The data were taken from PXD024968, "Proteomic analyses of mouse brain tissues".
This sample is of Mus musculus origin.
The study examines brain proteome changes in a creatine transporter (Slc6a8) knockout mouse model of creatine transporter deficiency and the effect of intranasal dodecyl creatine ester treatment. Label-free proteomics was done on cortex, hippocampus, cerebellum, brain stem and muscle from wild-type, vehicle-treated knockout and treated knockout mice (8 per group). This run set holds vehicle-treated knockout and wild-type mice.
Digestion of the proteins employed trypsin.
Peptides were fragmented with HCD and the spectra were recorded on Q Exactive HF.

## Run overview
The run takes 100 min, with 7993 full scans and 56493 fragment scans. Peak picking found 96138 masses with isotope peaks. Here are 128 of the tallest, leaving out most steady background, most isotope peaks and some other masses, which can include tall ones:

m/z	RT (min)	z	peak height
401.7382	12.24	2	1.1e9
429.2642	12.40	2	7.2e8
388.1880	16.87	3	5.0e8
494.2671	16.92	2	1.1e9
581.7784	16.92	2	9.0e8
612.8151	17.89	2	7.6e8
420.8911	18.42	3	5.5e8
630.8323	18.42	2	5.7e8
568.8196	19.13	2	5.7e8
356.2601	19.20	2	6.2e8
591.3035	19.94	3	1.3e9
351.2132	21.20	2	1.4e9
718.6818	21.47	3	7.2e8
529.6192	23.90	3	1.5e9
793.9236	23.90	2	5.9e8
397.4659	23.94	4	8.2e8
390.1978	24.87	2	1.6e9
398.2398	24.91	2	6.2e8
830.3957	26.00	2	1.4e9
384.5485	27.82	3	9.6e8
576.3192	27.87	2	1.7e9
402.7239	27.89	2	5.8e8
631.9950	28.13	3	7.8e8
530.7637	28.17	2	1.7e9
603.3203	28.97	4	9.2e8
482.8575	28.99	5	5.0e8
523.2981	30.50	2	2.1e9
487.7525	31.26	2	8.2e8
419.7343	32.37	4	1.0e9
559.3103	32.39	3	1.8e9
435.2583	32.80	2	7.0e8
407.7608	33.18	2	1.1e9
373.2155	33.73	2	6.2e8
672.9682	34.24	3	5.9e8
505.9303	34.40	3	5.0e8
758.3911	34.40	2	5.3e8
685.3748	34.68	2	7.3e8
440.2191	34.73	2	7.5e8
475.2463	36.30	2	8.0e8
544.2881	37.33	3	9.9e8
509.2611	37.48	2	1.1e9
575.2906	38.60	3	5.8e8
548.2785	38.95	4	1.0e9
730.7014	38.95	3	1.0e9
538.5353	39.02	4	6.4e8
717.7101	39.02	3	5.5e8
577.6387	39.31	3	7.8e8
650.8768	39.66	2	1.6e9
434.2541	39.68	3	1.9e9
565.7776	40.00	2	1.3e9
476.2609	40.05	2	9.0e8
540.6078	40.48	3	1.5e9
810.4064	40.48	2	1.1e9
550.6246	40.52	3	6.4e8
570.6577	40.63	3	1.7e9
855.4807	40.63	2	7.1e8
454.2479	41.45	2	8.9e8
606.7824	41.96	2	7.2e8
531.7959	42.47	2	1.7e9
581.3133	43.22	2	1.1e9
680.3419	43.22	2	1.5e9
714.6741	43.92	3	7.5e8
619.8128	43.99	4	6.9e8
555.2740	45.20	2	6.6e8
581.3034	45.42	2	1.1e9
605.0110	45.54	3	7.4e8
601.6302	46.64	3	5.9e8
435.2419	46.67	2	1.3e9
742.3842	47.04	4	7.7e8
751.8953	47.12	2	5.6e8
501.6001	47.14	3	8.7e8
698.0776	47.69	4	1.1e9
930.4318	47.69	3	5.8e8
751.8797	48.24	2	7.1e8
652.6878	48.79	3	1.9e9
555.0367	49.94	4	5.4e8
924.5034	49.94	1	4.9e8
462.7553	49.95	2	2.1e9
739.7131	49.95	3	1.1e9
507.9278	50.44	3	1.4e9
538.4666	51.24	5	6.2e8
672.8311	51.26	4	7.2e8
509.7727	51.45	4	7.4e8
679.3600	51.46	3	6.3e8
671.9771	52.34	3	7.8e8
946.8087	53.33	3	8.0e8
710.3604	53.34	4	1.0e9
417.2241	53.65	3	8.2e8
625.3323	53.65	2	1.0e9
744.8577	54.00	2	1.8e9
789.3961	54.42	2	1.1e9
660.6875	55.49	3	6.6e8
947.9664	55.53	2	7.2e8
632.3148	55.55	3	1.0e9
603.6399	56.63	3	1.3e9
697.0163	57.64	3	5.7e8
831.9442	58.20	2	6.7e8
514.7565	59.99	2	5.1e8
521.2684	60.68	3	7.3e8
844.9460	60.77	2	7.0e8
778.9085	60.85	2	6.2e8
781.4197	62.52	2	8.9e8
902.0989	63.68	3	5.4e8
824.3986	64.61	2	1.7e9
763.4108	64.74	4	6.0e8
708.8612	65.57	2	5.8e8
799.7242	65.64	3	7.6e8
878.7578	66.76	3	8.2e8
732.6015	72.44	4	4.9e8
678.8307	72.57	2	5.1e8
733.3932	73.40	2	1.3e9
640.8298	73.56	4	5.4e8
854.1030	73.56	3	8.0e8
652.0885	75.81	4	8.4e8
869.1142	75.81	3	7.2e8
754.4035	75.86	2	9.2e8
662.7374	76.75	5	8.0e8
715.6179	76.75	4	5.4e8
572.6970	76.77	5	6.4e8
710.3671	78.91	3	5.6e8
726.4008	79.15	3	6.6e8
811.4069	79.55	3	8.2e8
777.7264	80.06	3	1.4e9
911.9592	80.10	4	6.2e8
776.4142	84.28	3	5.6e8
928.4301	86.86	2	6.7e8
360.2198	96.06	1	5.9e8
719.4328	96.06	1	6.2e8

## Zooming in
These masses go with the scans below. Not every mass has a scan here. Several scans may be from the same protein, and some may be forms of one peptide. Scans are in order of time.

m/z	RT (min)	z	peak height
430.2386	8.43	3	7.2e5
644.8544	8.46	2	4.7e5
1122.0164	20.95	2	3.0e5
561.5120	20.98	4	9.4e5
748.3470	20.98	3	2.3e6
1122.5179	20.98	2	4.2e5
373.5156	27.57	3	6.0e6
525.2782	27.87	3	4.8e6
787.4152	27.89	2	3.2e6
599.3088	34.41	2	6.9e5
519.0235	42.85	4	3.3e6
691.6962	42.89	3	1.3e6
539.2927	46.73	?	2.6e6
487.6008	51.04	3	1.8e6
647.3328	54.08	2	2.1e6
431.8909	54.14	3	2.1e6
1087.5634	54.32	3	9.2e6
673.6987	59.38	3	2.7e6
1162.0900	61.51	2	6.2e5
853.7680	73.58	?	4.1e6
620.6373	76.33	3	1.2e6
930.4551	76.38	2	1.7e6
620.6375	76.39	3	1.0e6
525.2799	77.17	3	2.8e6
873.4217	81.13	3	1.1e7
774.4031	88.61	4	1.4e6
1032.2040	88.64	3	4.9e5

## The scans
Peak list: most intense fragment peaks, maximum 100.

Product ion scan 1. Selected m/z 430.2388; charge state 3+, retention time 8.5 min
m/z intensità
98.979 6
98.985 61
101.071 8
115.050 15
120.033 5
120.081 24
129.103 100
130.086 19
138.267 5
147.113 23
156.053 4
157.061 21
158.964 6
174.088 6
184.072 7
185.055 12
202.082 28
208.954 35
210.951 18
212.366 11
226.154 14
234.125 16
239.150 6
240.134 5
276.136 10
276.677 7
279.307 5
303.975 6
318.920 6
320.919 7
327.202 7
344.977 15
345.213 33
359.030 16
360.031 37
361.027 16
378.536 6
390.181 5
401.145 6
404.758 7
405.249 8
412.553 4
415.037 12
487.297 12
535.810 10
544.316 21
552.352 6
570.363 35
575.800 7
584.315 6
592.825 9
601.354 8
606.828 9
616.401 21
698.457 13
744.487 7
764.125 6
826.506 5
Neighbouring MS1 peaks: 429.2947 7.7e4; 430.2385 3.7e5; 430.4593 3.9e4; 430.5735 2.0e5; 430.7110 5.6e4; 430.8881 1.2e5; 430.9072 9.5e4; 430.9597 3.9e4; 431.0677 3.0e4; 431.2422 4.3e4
Annotated peaks: y(1) +K at 147.11, y(3) +PT at 345.21, y(5) +PK at 570.36, y(6) +K at 698.46, y(8)^2+ +FQ at 487.30, y(9)^2+ +N at 544.32, b(2) +SN at 202.08, y(1)-18 at 129.10, y(1)-17 at 130.09, y(3)-18 at 327.20, y(5)-18 at 552.35, y(5)-18^2+ at 276.68, y(7)-18^2+ at 404.76, y(7)-17^2+ at 405.25, y(9)-17^2+ at 535.81, y(10)-17^2+ at 592.83, b(2)-18 at 184.07, b(2)-17 at 185.06, a(2) at 174.09, Imm-Q at 101.07, Imm-F at 120.08
Best match: SNNFQKPKPTK 0.99
From: Myosin-8 (Myh8, P13542)

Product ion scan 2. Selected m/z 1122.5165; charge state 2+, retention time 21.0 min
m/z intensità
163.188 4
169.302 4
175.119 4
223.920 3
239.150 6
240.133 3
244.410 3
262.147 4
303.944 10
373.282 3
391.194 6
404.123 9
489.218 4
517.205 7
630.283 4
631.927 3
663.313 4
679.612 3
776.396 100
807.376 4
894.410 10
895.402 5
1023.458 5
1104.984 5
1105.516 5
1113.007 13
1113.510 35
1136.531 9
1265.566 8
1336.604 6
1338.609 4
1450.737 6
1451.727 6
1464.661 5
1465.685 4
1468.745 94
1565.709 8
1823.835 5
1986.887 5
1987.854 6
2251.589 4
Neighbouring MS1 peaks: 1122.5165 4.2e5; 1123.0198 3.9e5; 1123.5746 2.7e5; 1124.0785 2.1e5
Annotated peaks: y(1) +R at 175.12, y(2) +S at 262.15, y(3) +E at 391.19, y(6) +C(+57.02)QK at 807.38, y(7) +S at 894.41, y(8) +E at 1023.46, y(9) +L at 1136.53, y(10) +E at 1265.57, y(11) +A at 1336.60, y(12) +Q at 1464.66, y(13) +T at 1565.71, y(15) +EE at 1823.84, y(16) +Y at 1986.89, b(2)-18 at 239.15, b(2)-17 at 240.13, p-18^2+ at 1113.01, p-17^2+ at 1113.51
Best match: QKYEETQAELESC(+57.02)QKESR at M+1 0.99
From: Myosin-8 (Myh8, P13542)

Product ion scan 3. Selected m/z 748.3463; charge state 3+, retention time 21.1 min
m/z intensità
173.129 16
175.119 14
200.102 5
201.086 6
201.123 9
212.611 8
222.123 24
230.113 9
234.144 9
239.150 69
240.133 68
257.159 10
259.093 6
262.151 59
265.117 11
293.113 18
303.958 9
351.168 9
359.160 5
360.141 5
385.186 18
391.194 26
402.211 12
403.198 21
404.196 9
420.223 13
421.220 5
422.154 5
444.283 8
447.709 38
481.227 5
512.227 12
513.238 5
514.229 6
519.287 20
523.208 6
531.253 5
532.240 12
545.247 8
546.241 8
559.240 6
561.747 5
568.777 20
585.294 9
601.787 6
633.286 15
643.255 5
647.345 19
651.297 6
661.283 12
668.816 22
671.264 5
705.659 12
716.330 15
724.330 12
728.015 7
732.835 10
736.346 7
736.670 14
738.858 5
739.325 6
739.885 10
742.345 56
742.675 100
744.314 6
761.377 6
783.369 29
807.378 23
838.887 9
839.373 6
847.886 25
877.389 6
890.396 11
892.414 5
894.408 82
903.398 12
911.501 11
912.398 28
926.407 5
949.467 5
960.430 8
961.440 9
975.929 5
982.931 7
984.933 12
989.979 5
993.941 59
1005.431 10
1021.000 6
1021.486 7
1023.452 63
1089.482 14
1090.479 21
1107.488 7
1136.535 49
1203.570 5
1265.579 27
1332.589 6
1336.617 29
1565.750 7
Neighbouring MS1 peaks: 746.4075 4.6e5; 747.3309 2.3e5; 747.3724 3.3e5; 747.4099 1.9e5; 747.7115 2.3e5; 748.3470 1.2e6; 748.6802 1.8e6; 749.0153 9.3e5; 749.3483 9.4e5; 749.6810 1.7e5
Annotated peaks: y(1) +R at 175.12, y(2) +S at 262.15, y(3) +E at 391.19, y(4) +K at 519.29, y(5) +Q at 647.35, y(6) +C(+57.02) at 807.38, y(6)^2+ at 404.20, y(7) +S at 894.41, y(7)^2+ at 447.71, y(8) +E at 1023.45, y(8)^2+ at 512.23, y(9) +L at 1136.54, y(9)^2+ at 568.78, y(10) +E at 1265.58, y(10)^2+ at 633.29, y(11) +A at 1336.62, y(11)^2+ at 668.82, y(12)^2+ +Q at 732.84, y(13)^2+ +T at 783.37, y(14)^2+ +E at 847.89, y(15)^2+ +E at 912.40, y(16)^2+ +Y at 993.94, y(17)^3+ +K at 705.66, b(2) +QK at 257.16, b(3) +Y at 420.22, b(9) at 1107.49, y(7)-17 at 877.39, y(8)-18 at 1005.43, y(12)-17^2+ at 724.33, y(14)-18^2+ at 838.89, y(14)-17^2+ at 839.37, y(15)-18^2+ at 903.40, y(16)-18^2+ at 984.93, b(2)-18 at 239.15, b(2)-17 at 240.13, b(3)-18 at 402.21, b(3)-17 at 403.20, b(4)-18 at 531.25, b(4)-17 at 532.24, b(5)-17 at 661.28, b(7)-17 at 890.40, b(8)-18 at 960.43, b(8)-17 at 961.44, b(9)-18 at 1089.48, b(9)-17 at 1090.48, b(9)-18^2+ at 545.25, b(10)-17 at 1203.57, b(10)-18^2+ at 601.79, b(11)-17 at 1332.59, b(16)-17^2+ at 982.93, p-18^3+ at 742.35, p-17^3+ at 742.68, internal QA at 200.10, internal AE at 201.09, internal TQ at 230.11, internal EE at 259.09, internal YE-28 at 265.12, internal YE at 293.11, internal EET at 360.14, internal YEE at 422.15
Best match: QKYEETQAELESC(+57.02)QKESR 0.99
From: Myosin-8 (Myh8, P13542)

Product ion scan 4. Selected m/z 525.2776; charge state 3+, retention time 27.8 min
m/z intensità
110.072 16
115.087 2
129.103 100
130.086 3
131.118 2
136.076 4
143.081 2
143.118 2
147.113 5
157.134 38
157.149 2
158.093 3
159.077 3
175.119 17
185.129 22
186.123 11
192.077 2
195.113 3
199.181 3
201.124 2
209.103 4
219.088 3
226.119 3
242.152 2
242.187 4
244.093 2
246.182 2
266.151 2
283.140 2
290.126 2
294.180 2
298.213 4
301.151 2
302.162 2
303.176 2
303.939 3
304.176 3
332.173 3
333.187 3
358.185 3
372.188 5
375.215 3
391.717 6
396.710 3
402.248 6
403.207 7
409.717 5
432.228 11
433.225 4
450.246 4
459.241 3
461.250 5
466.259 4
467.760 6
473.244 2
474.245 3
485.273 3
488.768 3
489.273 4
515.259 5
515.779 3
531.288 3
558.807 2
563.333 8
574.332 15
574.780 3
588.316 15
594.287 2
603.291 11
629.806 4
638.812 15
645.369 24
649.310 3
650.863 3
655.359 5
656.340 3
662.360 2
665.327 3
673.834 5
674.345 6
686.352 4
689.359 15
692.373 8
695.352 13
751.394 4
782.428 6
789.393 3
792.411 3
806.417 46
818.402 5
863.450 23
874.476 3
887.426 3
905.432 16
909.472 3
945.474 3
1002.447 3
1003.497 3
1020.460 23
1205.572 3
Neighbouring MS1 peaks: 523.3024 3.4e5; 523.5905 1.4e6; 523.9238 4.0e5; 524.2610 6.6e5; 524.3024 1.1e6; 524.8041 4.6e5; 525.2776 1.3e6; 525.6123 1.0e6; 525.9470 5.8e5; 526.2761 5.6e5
Annotated peaks: y(1) +R at 175.12, y(3) +NI at 402.25, y(4) +E at 531.29, y(4)^2+ at 266.15, y(5) +G at 588.32, y(6) +T at 689.36, y(7) +E at 818.40, y(8) +S at 905.43, y(9) +D at 1020.46, y(10)^2+ +K at 574.78, y(11) +G at 1205.57, y(11)^2+ at 603.29, y(12)^2+ +A at 638.81, y(13)^2+ +L at 695.35, b(2) +AL at 185.13, b(3) +L at 298.21, y(1)-17 at 158.09, y(8)-18 at 887.43, y(9)-18 at 1002.45, y(11)-18^2+ at 594.29, y(12)-18^2+ at 629.81, y(13)-18^2+ at 686.35, a(2) at 157.13, internal LAG at 242.15, internal GKD at 301.15, internal AGKD at 372.19
Best match: ALLAGKDSETGENIR 0.99
From: Stress-70 protein, mitochondrial (Hspa9, P38647)
Probable co-eluting peptide: LKNELFQR [z=2] - b(2) at 242.19, y(2) at 303.18, y(3) at 450.25, b(4) at 485.27, y(4) at 563.33, y(5) at 692.37, y(6) at 806.42

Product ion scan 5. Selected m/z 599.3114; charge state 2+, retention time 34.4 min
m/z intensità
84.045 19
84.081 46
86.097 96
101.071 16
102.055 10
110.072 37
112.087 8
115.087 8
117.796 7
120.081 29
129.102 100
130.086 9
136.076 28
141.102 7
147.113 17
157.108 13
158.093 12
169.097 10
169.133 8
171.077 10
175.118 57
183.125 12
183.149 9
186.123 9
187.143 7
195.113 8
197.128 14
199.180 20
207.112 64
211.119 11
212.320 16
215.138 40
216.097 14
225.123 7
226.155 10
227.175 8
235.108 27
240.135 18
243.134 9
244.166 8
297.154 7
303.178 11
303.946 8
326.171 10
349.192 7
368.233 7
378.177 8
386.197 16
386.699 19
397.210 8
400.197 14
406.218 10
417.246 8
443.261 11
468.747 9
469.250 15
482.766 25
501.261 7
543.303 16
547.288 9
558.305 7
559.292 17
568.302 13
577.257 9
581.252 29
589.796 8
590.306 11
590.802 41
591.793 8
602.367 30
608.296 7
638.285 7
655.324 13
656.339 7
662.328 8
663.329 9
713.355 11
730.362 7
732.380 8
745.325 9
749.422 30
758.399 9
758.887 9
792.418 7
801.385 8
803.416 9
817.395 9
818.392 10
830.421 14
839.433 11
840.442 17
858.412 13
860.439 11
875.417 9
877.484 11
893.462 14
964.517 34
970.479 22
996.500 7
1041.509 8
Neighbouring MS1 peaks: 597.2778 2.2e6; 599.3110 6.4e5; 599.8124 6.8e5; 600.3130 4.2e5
Annotated peaks: y(1) +R at 175.12, y(5) at 655.32, y(8) +PAF at 970.48, y(9) +A at 1041.51, b(5) at 543.30, b(7) +PY at 803.42, b(8) +G at 860.44, y(1)-18 at 157.11, y(1)-17 at 158.09, y(3)-17 at 378.18, y(5)-17 at 638.29, b(2)-17 at 211.12, p-18^2+ at 590.31, p-17^2+ at 590.80, Imm-R-17 at 112.09, Imm-F at 120.08, Imm-Y at 136.08
Best match: RAPAFPYGYR 0.99
From: Protein ATP1B4 (Atp1b4, Q99ME6)

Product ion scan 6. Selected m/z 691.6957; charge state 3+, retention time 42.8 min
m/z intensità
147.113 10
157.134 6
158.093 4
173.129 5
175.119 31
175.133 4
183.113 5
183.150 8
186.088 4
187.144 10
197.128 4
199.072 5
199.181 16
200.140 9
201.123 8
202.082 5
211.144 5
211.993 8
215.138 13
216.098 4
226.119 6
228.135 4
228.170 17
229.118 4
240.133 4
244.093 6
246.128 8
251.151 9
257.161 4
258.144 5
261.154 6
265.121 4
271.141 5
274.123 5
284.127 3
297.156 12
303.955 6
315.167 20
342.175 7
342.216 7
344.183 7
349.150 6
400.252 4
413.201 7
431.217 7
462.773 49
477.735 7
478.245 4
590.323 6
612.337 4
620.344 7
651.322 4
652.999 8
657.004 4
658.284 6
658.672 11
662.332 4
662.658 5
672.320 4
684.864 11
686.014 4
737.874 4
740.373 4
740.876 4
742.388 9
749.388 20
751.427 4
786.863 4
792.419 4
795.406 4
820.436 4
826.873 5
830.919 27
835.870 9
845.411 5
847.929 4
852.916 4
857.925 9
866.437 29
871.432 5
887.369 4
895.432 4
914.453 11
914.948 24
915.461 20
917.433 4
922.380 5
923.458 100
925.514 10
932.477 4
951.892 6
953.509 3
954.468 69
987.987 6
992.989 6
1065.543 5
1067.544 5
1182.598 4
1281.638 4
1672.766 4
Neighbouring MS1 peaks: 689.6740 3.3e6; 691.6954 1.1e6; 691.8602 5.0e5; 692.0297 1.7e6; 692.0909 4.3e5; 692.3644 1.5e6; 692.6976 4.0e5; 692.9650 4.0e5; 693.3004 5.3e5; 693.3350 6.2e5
Annotated peaks: y(1) +R at 175.12, y(7)^2+ at 462.77, y(10)^2+ +SLD at 620.34, y(11)^2+ +E at 684.86, y(12)^2+ +E at 749.39, y(13)^2+ +Y at 830.92, y(14)^2+ +A at 866.44, y(15)^2+ +N at 923.46, y(16)^3+ +K at 658.67, b(2) +VK at 228.17, b(3) +N at 342.22, y(1)-17 at 158.09, y(12)-17^2+ at 740.88, y(14)-17^2+ at 857.93, y(15)-18^2+ at 914.45, y(15)-17^2+ at 914.95, b(2)-17 at 211.14, p-17^3+ at 686.01, internal LET at 344.18, internal NAY at 349.15
Best match: VKNAYEESLDHLETLRR 0.99
From: Myosin-8 (Myh8, P13542)

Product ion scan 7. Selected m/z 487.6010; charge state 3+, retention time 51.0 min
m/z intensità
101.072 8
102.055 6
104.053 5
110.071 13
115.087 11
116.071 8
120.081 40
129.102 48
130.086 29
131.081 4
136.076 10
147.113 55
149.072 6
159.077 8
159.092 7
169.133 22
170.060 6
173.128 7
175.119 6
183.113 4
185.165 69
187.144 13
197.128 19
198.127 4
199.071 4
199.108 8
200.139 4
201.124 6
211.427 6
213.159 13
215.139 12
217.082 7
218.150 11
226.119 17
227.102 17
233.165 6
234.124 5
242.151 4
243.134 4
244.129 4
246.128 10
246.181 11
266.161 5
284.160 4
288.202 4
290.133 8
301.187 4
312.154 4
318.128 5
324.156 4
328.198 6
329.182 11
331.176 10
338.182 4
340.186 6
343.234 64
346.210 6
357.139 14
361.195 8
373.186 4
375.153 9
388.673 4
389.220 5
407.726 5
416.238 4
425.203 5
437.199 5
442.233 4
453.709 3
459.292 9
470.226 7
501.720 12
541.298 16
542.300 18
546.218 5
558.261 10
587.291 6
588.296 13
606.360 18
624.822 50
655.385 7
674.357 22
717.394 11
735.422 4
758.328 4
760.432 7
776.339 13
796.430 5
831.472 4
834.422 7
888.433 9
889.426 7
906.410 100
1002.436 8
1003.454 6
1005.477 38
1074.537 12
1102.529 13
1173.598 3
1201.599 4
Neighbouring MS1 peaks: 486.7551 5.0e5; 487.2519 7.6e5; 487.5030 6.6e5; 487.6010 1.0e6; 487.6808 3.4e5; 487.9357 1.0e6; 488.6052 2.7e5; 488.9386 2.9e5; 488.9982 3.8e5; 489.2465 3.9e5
Annotated peaks: y(1) +K at 147.11, y(2) +V at 246.18, y(3) +P at 343.23, y(11)^2+ at 624.82, y(12)^2+ +V at 674.36, b(2) +IV at 213.16, y(1)-18 at 129.10, y(1)-17 at 130.09, y(10)-18 at 1173.60, a(2) at 185.17, internal DPV at 312.15, internal GFR at 361.20, internal PEFGD at 546.22, Imm-E at 102.06, Imm-F at 120.08
Best match: IVGFRPEFGDPVK 0.99
From: Protein ATP1B4 (Atp1b4, Q99ME6)

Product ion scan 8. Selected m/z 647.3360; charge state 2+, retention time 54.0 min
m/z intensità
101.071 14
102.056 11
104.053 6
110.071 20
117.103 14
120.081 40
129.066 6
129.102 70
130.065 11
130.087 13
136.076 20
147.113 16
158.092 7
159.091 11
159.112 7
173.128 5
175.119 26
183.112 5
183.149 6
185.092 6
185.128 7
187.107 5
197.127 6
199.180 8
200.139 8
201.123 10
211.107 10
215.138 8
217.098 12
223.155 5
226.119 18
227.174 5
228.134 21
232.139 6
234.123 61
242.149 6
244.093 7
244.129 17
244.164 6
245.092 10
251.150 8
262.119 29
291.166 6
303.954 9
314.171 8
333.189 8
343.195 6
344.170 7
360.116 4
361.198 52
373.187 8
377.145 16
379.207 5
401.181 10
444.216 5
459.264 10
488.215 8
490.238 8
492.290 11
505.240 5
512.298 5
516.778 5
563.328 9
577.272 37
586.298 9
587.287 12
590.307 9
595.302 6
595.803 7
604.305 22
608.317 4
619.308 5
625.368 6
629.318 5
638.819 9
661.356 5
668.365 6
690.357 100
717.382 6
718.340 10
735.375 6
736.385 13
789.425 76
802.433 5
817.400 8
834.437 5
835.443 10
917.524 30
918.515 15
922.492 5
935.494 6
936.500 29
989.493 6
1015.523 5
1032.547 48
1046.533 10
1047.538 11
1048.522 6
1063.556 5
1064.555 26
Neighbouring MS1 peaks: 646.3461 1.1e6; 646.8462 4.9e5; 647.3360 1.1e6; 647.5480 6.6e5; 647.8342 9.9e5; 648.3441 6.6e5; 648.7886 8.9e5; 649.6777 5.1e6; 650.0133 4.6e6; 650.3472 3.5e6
Annotated peaks: y(1) +R at 175.12, y(2) +W at 361.20, y(3) +E at 490.24, y(4) +S at 577.27, y(5) +L at 690.36, y(6) +V at 789.43, y(7) +K at 917.52, y(7)^2+ at 459.26, y(8) +D at 1032.55, y(8)^2+ at 516.78, y(9)^2+ +F at 590.31, b(2) +NF at 262.12, b(3) +D at 377.15, b(4) +K at 505.24, b(5) +V at 604.31, y(1)-17 at 158.09, y(2)-17 at 344.17, y(8)-17 at 1015.52, b(2)-17 at 245.09, b(3)-17 at 360.12, b(4)-17 at 488.22, b(5)-18 at 586.30, b(5)-17 at 587.29, a(2) at 234.12, p-17^2+ at 638.82, internal LS-28 at 173.13, internal LS-18 at 183.11, internal LS at 201.12, internal DK at 244.13, internal DKV at 343.20, Imm-E at 102.06, Imm-F at 120.08, Imm-W at 159.09
Best match: NFDKVLSEWR 0.99
From: Myosin-8 (Myh8, P13542)
Probable co-eluting peptide: VQQTVQDLFGR [z=2] - b(2) at 228.13, y(2) at 232.14, y(3) at 379.21, y(4) at 492.29, y(6) at 735.38, y(8) at 935.49, y(9) at 1063.56

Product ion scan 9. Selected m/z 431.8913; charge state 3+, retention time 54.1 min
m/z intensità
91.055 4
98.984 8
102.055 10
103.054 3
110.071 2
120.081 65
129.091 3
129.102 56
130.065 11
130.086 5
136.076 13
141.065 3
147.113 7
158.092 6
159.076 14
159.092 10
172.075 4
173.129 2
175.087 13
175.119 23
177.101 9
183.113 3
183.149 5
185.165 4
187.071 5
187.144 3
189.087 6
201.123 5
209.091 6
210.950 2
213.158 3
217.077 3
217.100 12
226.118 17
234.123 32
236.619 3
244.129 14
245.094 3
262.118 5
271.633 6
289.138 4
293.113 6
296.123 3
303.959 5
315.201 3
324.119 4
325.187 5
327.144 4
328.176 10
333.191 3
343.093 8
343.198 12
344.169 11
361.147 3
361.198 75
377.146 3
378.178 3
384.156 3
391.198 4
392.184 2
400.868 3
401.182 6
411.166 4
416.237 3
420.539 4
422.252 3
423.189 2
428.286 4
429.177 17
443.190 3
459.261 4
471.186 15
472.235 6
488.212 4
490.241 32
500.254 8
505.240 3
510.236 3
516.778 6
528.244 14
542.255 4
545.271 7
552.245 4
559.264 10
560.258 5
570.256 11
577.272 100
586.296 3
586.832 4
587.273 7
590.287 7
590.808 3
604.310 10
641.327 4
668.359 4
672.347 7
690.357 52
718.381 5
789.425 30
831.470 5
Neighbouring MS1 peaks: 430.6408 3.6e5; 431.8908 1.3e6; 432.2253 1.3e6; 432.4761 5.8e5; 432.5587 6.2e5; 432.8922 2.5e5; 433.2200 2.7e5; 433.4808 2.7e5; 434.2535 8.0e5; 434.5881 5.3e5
Same neutral mass as scan 8, in a different charge state and at about the same time. The peaks in common include that scan's y(1), y(2), y(3), y(4), y(5), y(6), y(7)^2+ and y(8)^2+.
Annotated peaks: y(1) +R at 175.12, y(2) +W at 361.20, y(3) +E at 490.24, y(4) +S at 577.27, y(4)^2+ at 289.14, y(5) +L at 690.36, y(6) +V at 789.43, y(7)^2+ +K at 459.26, y(8)^2+ +D at 516.78, b(2) +NF at 262.12, b(3) +D at 377.15, b(4) +K at 505.24, b(5) +V at 604.31, y(1)-17 at 158.09, y(2)-17 at 344.17, y(3)-18^2+ at 236.62, y(4)-18 at 559.26, y(5)-18 at 672.35, b(2)-17 at 245.09, b(4)-17 at 488.21, b(5)-18 at 586.30, a(2) at 234.12, internal LS-28 at 173.13, internal LS-18 at 183.11, internal VL-28 at 185.17, internal LS at 201.12, internal VL at 213.16, internal DK at 244.13, internal DKV at 343.20, internal FDK at 391.20, internal KVLS at 428.29, Imm-E at 102.06, Imm-F at 120.08, Imm-W at 159.09
Best match: NFDKVLSEWR 0.99
From: Myosin-8 (Myh8, P13542)

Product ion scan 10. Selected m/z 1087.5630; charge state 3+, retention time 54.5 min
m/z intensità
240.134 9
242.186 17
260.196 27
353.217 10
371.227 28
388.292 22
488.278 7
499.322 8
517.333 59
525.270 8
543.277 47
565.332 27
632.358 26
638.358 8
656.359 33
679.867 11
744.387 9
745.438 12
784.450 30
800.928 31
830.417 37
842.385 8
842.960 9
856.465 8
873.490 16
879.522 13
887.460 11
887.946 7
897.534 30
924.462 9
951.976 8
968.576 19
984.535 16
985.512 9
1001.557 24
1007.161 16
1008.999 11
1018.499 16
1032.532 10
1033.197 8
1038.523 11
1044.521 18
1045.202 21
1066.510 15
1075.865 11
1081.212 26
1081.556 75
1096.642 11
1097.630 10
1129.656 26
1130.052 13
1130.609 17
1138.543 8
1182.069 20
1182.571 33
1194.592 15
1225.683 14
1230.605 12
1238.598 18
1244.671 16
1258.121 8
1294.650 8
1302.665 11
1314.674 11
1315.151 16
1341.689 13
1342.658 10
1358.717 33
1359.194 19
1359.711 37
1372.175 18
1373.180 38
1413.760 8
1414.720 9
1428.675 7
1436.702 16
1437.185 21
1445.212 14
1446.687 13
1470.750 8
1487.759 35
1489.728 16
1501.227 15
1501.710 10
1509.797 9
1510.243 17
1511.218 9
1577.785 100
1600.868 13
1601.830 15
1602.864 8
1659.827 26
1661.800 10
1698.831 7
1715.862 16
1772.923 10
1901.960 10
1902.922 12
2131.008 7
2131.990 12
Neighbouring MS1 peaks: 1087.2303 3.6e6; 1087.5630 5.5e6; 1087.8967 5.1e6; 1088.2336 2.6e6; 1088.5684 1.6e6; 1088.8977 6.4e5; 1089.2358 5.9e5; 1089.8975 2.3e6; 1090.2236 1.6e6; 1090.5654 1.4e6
Annotated peaks: nothing assigned
Best match: no reliable match

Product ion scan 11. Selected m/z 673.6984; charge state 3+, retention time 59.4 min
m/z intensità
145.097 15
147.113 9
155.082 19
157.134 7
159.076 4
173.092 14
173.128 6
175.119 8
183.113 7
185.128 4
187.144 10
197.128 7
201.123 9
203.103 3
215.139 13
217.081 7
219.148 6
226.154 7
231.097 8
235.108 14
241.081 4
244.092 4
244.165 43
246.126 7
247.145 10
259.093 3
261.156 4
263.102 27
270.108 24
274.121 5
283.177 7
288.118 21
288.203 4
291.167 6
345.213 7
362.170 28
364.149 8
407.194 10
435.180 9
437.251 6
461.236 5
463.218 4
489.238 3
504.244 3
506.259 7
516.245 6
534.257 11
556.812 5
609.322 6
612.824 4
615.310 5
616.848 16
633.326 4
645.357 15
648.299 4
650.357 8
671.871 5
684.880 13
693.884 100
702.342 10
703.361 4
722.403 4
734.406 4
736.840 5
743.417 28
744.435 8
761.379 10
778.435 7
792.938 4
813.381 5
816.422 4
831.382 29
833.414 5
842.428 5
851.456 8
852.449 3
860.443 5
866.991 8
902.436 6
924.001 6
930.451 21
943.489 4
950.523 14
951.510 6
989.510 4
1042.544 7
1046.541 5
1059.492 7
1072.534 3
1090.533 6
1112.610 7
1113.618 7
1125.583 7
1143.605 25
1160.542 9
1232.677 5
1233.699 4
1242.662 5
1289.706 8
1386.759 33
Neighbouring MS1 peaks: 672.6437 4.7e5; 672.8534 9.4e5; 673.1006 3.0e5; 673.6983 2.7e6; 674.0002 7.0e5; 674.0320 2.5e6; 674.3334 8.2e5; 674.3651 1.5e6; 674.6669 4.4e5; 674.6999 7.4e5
Annotated peaks: y(1) +K at 147.11, y(2) +P at 244.17, y(3) +T at 345.21, y(5) +TY at 609.32, y(6) +I at 722.40, y(7) +E at 851.46, y(8) +V at 950.52, y(11) +PGK at 1232.68, y(11)^2+ at 616.85, y(12) +G at 1289.71, y(12)^2+ at 645.36, y(13) +P at 1386.76, y(13)^2+ at 693.88, y(14)^2+ +V at 743.42, y(17)^2+ +DFV at 924.00, b(2) +AT at 173.09, b(3) +D at 288.12, b(5) +FV at 534.26, b(6) +V at 633.33, y(2)-18 at 226.15, y(4)-17^2+ at 246.13, y(13)-18^2+ at 684.88, y(14)-18^2+ at 734.41, b(2)-18 at 155.08, b(3)-18 at 270.11, b(5)-18 at 516.25, b(6)-18 at 615.31, a(2) at 145.10, a(5) at 506.26, internal IT-28 at 187.14, internal VP at 197.13, internal IT at 215.14, internal TD at 217.08, internal FV-28 at 219.15, internal DF-28 at 235.11, internal FV at 247.15, internal DF at 263.10, internal PGK at 283.18, internal DFV at 362.17, internal TDF at 364.15, internal PGPGK at 437.25, internal DFVV at 461.24, internal TDFV at 463.22
Best match: ATDFVVPGPGKVEITYTPK 0.99
From: Isocitrate dehydrogenase [NADP] cytoplasmic (Idh1, O88844)

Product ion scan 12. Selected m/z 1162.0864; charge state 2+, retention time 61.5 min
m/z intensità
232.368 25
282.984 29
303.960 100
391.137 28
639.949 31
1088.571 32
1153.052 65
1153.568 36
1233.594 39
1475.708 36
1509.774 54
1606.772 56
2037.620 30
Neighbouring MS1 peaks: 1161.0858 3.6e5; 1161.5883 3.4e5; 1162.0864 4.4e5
Annotated peaks: y(12) at 1233.59, y(14) +EI at 1475.71, y(15) +M at 1606.77, b(9) at 1088.57
Best match: EKSELKMEIDDLSSNAEAIAK at M+2 0.60
From: Myosin-8 (Myh8, P13542), if the peptide is right

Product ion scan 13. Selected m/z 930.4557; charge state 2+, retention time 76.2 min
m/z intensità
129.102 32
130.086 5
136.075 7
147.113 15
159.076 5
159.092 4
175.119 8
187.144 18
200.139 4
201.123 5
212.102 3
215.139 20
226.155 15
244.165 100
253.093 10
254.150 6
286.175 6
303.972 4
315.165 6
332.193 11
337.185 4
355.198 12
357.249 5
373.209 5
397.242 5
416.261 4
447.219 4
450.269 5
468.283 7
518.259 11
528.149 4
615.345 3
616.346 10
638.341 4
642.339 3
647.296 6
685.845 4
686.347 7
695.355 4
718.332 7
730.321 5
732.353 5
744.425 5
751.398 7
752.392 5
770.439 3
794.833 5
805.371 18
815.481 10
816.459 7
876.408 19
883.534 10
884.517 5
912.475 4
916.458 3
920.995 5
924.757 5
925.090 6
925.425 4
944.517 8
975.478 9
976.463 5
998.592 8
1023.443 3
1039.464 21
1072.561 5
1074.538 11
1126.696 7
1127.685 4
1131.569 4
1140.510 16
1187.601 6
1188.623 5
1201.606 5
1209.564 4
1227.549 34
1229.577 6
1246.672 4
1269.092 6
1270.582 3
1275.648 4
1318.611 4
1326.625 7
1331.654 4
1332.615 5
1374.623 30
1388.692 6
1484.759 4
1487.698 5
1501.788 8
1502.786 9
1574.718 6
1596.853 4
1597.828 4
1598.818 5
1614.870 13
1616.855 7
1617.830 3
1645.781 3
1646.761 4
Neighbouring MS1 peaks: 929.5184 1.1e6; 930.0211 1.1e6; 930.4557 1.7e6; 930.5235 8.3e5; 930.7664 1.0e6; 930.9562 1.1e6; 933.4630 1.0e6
Annotated peaks: y(1) +K at 147.11, y(4) +GGA at 332.19, y(5) +D at 447.22, y(6) +A at 518.26, y(7) +E at 647.30, y(8) +A at 718.33, y(9) +S at 805.37, y(10) +A at 876.41, y(11) +Y at 1039.46, y(12) +T at 1140.51, y(13) +S at 1227.55, y(14) +F at 1374.62, y(15) +L at 1487.70, y(16) +S at 1574.72, y(17) +A at 1645.78, b(2) +TL at 215.14, b(3) +A at 286.18, b(4) +S at 373.21, y(1)-18 at 129.10, y(1)-17 at 130.09, y(2)-18 at 200.14, y(2)-17 at 201.12, y(4)-17 at 315.17, b(4)-18 at 355.20, b(5)-18 at 468.28, b(6)-18 at 615.35, a(2) at 187.14, Imm-Y at 136.08
Best match: TLASLFSTYASAEADGGAK 0.99
From: Myosin-8 (Myh8, P13542)

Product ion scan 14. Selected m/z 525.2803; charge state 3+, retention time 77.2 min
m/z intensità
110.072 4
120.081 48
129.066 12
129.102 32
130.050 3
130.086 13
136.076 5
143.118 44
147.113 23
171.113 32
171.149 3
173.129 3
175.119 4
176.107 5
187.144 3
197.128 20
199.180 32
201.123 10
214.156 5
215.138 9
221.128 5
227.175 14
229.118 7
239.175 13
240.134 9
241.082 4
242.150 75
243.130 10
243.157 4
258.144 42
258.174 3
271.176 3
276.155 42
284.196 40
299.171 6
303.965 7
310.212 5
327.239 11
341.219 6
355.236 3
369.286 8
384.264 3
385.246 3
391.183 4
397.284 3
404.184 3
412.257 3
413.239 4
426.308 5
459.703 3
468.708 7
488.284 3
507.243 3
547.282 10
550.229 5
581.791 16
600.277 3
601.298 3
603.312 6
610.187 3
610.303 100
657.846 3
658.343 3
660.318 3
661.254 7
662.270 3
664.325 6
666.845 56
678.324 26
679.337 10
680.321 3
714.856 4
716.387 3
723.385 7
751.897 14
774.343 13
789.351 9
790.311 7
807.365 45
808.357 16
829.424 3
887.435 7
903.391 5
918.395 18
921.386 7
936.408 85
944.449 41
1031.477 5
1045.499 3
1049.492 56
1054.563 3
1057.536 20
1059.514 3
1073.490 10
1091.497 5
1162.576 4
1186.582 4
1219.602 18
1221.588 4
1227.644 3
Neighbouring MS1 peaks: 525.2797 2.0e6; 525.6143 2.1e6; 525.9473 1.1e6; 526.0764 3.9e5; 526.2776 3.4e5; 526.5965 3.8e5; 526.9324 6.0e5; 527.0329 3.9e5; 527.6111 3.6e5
Annotated peaks: y(1) +K at 147.11, y(2) +E at 276.16, y(3) +D at 391.18, y(4) +R at 547.28, y(5) +M at 678.32, y(6) +E at 807.37, y(6)^2+ at 404.18, y(7) +E at 936.41, y(7)^2+ at 468.71, y(8) +L at 1049.49, y(9) +L at 1162.58, y(9)^2+ at 581.79, y(10) +G at 1219.60, y(10)^2+ at 610.30, y(11)^2+ +L at 666.85, y(12)^2+ +L at 723.39, y(13)^2+ +G at 751.90, b(2) +AG at 129.07, b(3) +L at 242.15, b(4) +L at 355.24, b(5) +G at 412.26, y(1)-18 at 129.10, y(1)-17 at 130.09, y(2)-18 at 258.14, y(5)-18 at 660.32, y(6)-18 at 789.35, y(7)-18 at 918.40, y(7)-18^2+ at 459.70, y(8)-18 at 1031.48, y(10)-18^2+ at 601.30, a(3) at 214.16, a(4) at 327.24, internal GL-28 at 143.12, internal GL at 171.11, internal LL-28 at 199.18, internal LL at 227.18, internal GLL at 284.20, internal GLLG at 341.22, internal LLGL at 397.28, internal GLLE at 413.24
Best match: AGLLGLLEEMRDEK 0.99
From: Myosin-8 (Myh8, P13542)

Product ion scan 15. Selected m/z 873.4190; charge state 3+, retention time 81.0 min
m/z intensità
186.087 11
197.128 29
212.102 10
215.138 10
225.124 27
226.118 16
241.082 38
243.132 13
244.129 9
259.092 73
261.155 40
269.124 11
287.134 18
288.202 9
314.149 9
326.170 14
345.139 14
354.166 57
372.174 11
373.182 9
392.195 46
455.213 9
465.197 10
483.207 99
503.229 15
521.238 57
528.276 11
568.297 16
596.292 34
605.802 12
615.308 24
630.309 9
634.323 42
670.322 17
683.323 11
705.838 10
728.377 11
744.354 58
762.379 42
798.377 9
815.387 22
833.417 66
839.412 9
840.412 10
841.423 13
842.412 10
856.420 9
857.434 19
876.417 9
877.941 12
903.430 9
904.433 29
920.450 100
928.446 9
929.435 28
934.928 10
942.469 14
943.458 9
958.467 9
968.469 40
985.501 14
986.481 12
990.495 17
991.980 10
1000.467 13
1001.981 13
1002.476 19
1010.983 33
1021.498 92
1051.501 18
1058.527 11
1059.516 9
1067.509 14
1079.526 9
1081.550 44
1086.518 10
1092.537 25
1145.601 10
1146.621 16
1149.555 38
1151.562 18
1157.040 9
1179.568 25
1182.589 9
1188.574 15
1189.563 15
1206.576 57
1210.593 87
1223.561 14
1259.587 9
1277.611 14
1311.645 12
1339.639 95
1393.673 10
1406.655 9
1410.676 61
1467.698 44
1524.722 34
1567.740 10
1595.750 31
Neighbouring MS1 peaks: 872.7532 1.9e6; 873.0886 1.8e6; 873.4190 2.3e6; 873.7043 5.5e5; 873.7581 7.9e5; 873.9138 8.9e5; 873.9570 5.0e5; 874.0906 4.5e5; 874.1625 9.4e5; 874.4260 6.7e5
Annotated peaks: nothing assigned
Best match: unidentified

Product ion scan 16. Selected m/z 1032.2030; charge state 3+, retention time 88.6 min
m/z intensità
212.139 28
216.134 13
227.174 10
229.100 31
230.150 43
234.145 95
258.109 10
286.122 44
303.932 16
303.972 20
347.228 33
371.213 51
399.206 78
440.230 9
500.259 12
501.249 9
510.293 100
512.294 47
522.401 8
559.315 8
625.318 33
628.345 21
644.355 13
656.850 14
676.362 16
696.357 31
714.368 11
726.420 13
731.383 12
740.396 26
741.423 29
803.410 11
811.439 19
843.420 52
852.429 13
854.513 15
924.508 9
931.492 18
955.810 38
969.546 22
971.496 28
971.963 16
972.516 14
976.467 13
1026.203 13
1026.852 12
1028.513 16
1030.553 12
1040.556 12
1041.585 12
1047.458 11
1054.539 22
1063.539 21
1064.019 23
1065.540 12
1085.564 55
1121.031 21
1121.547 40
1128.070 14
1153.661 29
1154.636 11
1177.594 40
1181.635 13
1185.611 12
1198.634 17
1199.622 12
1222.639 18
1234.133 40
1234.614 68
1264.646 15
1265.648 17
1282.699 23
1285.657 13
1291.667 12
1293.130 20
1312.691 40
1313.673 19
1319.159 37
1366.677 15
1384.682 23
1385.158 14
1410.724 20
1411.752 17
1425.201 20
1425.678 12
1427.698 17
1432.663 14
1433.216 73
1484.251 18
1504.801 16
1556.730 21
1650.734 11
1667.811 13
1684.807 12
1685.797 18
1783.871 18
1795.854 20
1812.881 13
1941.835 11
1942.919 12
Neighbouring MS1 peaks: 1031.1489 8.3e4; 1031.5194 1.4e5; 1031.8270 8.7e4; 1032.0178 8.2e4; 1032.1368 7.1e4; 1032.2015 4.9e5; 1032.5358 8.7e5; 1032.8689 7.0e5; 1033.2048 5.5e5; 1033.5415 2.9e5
Annotated peaks: y(2) +SK at 234.15, y(3) +I at 347.23, y(4) +Y at 510.29, y(5) +D at 625.32, y(6) +A at 696.36, y(7) +F at 843.42, y(9) +NK at 1085.56, y(10) +I at 1198.63, y(11) +N at 1312.69, y(11)^2+ at 656.85, y(12) +D at 1427.70, y(12)^2+ at 714.37, y(13) +E at 1556.73, y(14) +Q at 1684.81, y(15) +Q at 1812.88, y(18)^2+ +ALE at 1063.54, y(19)^2+ +D at 1121.03, y(20)^2+ +L at 1177.59, y(21)^2+ +I at 1234.13, y(23)^2+ +GI at 1319.16, y(24)^2+ +M at 1384.68, y(25)^2+ +P at 1433.22, y(25)^3+ at 955.81, b(2) +KT at 230.15, b(6) at 628.35, b(7) +I at 741.42, b(8) +L at 854.51, b(9) +D at 969.55, b(11) +AL at 1153.66, b(12) +E at 1282.70, b(23)^2+ at 1293.13, y(2)-18 at 216.13, y(10)-17 at 1181.64, y(14)-17 at 1667.81, y(15)-17 at 1795.85, y(18)-18^2+ at 1054.54, b(2)-18 at 212.14, b(4)-18 at 440.23, p-18^3+ at 1026.20, internal II at 227.17, internal PM at 229.10, internal EQ at 258.11, internal PMG at 286.12, internal PMGI at 399.21, y(14) iso1 at 1685.80
Best match: KTPMGIILDALEQQEDNINKFADYISK 0.90
From: PRA1 family protein 3 (Arl6ip5, Q8R5J9)

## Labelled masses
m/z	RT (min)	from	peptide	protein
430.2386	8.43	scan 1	SNNFQKPKPTK	Myh8
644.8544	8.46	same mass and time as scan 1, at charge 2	SNNFQKPKPTK	Myh8
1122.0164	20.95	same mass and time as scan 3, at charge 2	QKYEETQAELESC(+57.02)QKESR	Myh8
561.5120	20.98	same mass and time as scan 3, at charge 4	QKYEETQAELESC(+57.02)QKESR	Myh8
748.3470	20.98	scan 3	QKYEETQAELESC(+57.02)QKESR	Myh8
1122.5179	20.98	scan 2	QKYEETQAELESC(+57.02)QKESR at M+1	Myh8
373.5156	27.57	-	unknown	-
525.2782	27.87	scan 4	ALLAGKDSETGENIR	Hspa9
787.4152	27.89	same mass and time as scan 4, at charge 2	ALLAGKDSETGENIR	Hspa9
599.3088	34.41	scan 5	RAPAFPYGYR	Atp1b4
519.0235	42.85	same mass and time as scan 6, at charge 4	VKNAYEESLDHLETLRR	Myh8
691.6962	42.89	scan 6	VKNAYEESLDHLETLRR	Myh8
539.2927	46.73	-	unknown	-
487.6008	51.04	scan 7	IVGFRPEFGDPVK	Atp1b4
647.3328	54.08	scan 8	NFDKVLSEWR	Myh8
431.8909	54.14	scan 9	NFDKVLSEWR	Myh8
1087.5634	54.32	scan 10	unknown	-
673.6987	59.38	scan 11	ATDFVVPGPGKVEITYTPK	Idh1
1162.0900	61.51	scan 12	EKSELKMEIDDLSSNAEAIAK at M+2 (uncertain)	Myh8, if the peptide is right
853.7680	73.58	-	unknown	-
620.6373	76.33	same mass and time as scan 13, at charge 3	TLASLFSTYASAEADGGAK	Myh8
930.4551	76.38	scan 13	TLASLFSTYASAEADGGAK	Myh8
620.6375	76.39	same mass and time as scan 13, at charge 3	TLASLFSTYASAEADGGAK	Myh8
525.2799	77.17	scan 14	AGLLGLLEEMRDEK	Myh8
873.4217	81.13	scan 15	unknown	-
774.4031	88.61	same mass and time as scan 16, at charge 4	KTPMGIILDALEQQEDNINKFADYISK	Arl6ip5
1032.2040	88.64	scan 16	KTPMGIILDALEQQEDNINKFADYISK	Arl6ip5

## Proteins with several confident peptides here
- Scans 1, 2, 3, 6, 8, 9, 13 and 14: 6 peptides of Myosin-8 (Myh8, P13542). These scans cover residues 563-573, 619-637, 770-783, 1451-1478 and 1487-1503 of its 1937 residues. Scan 12 may belong here too.
- Scans 5 and 7: 2 peptides of Protein ATP1B4 (Atp1b4, Q99ME6). These scans cover residues 9-18 and 253-265 of its 356 residues.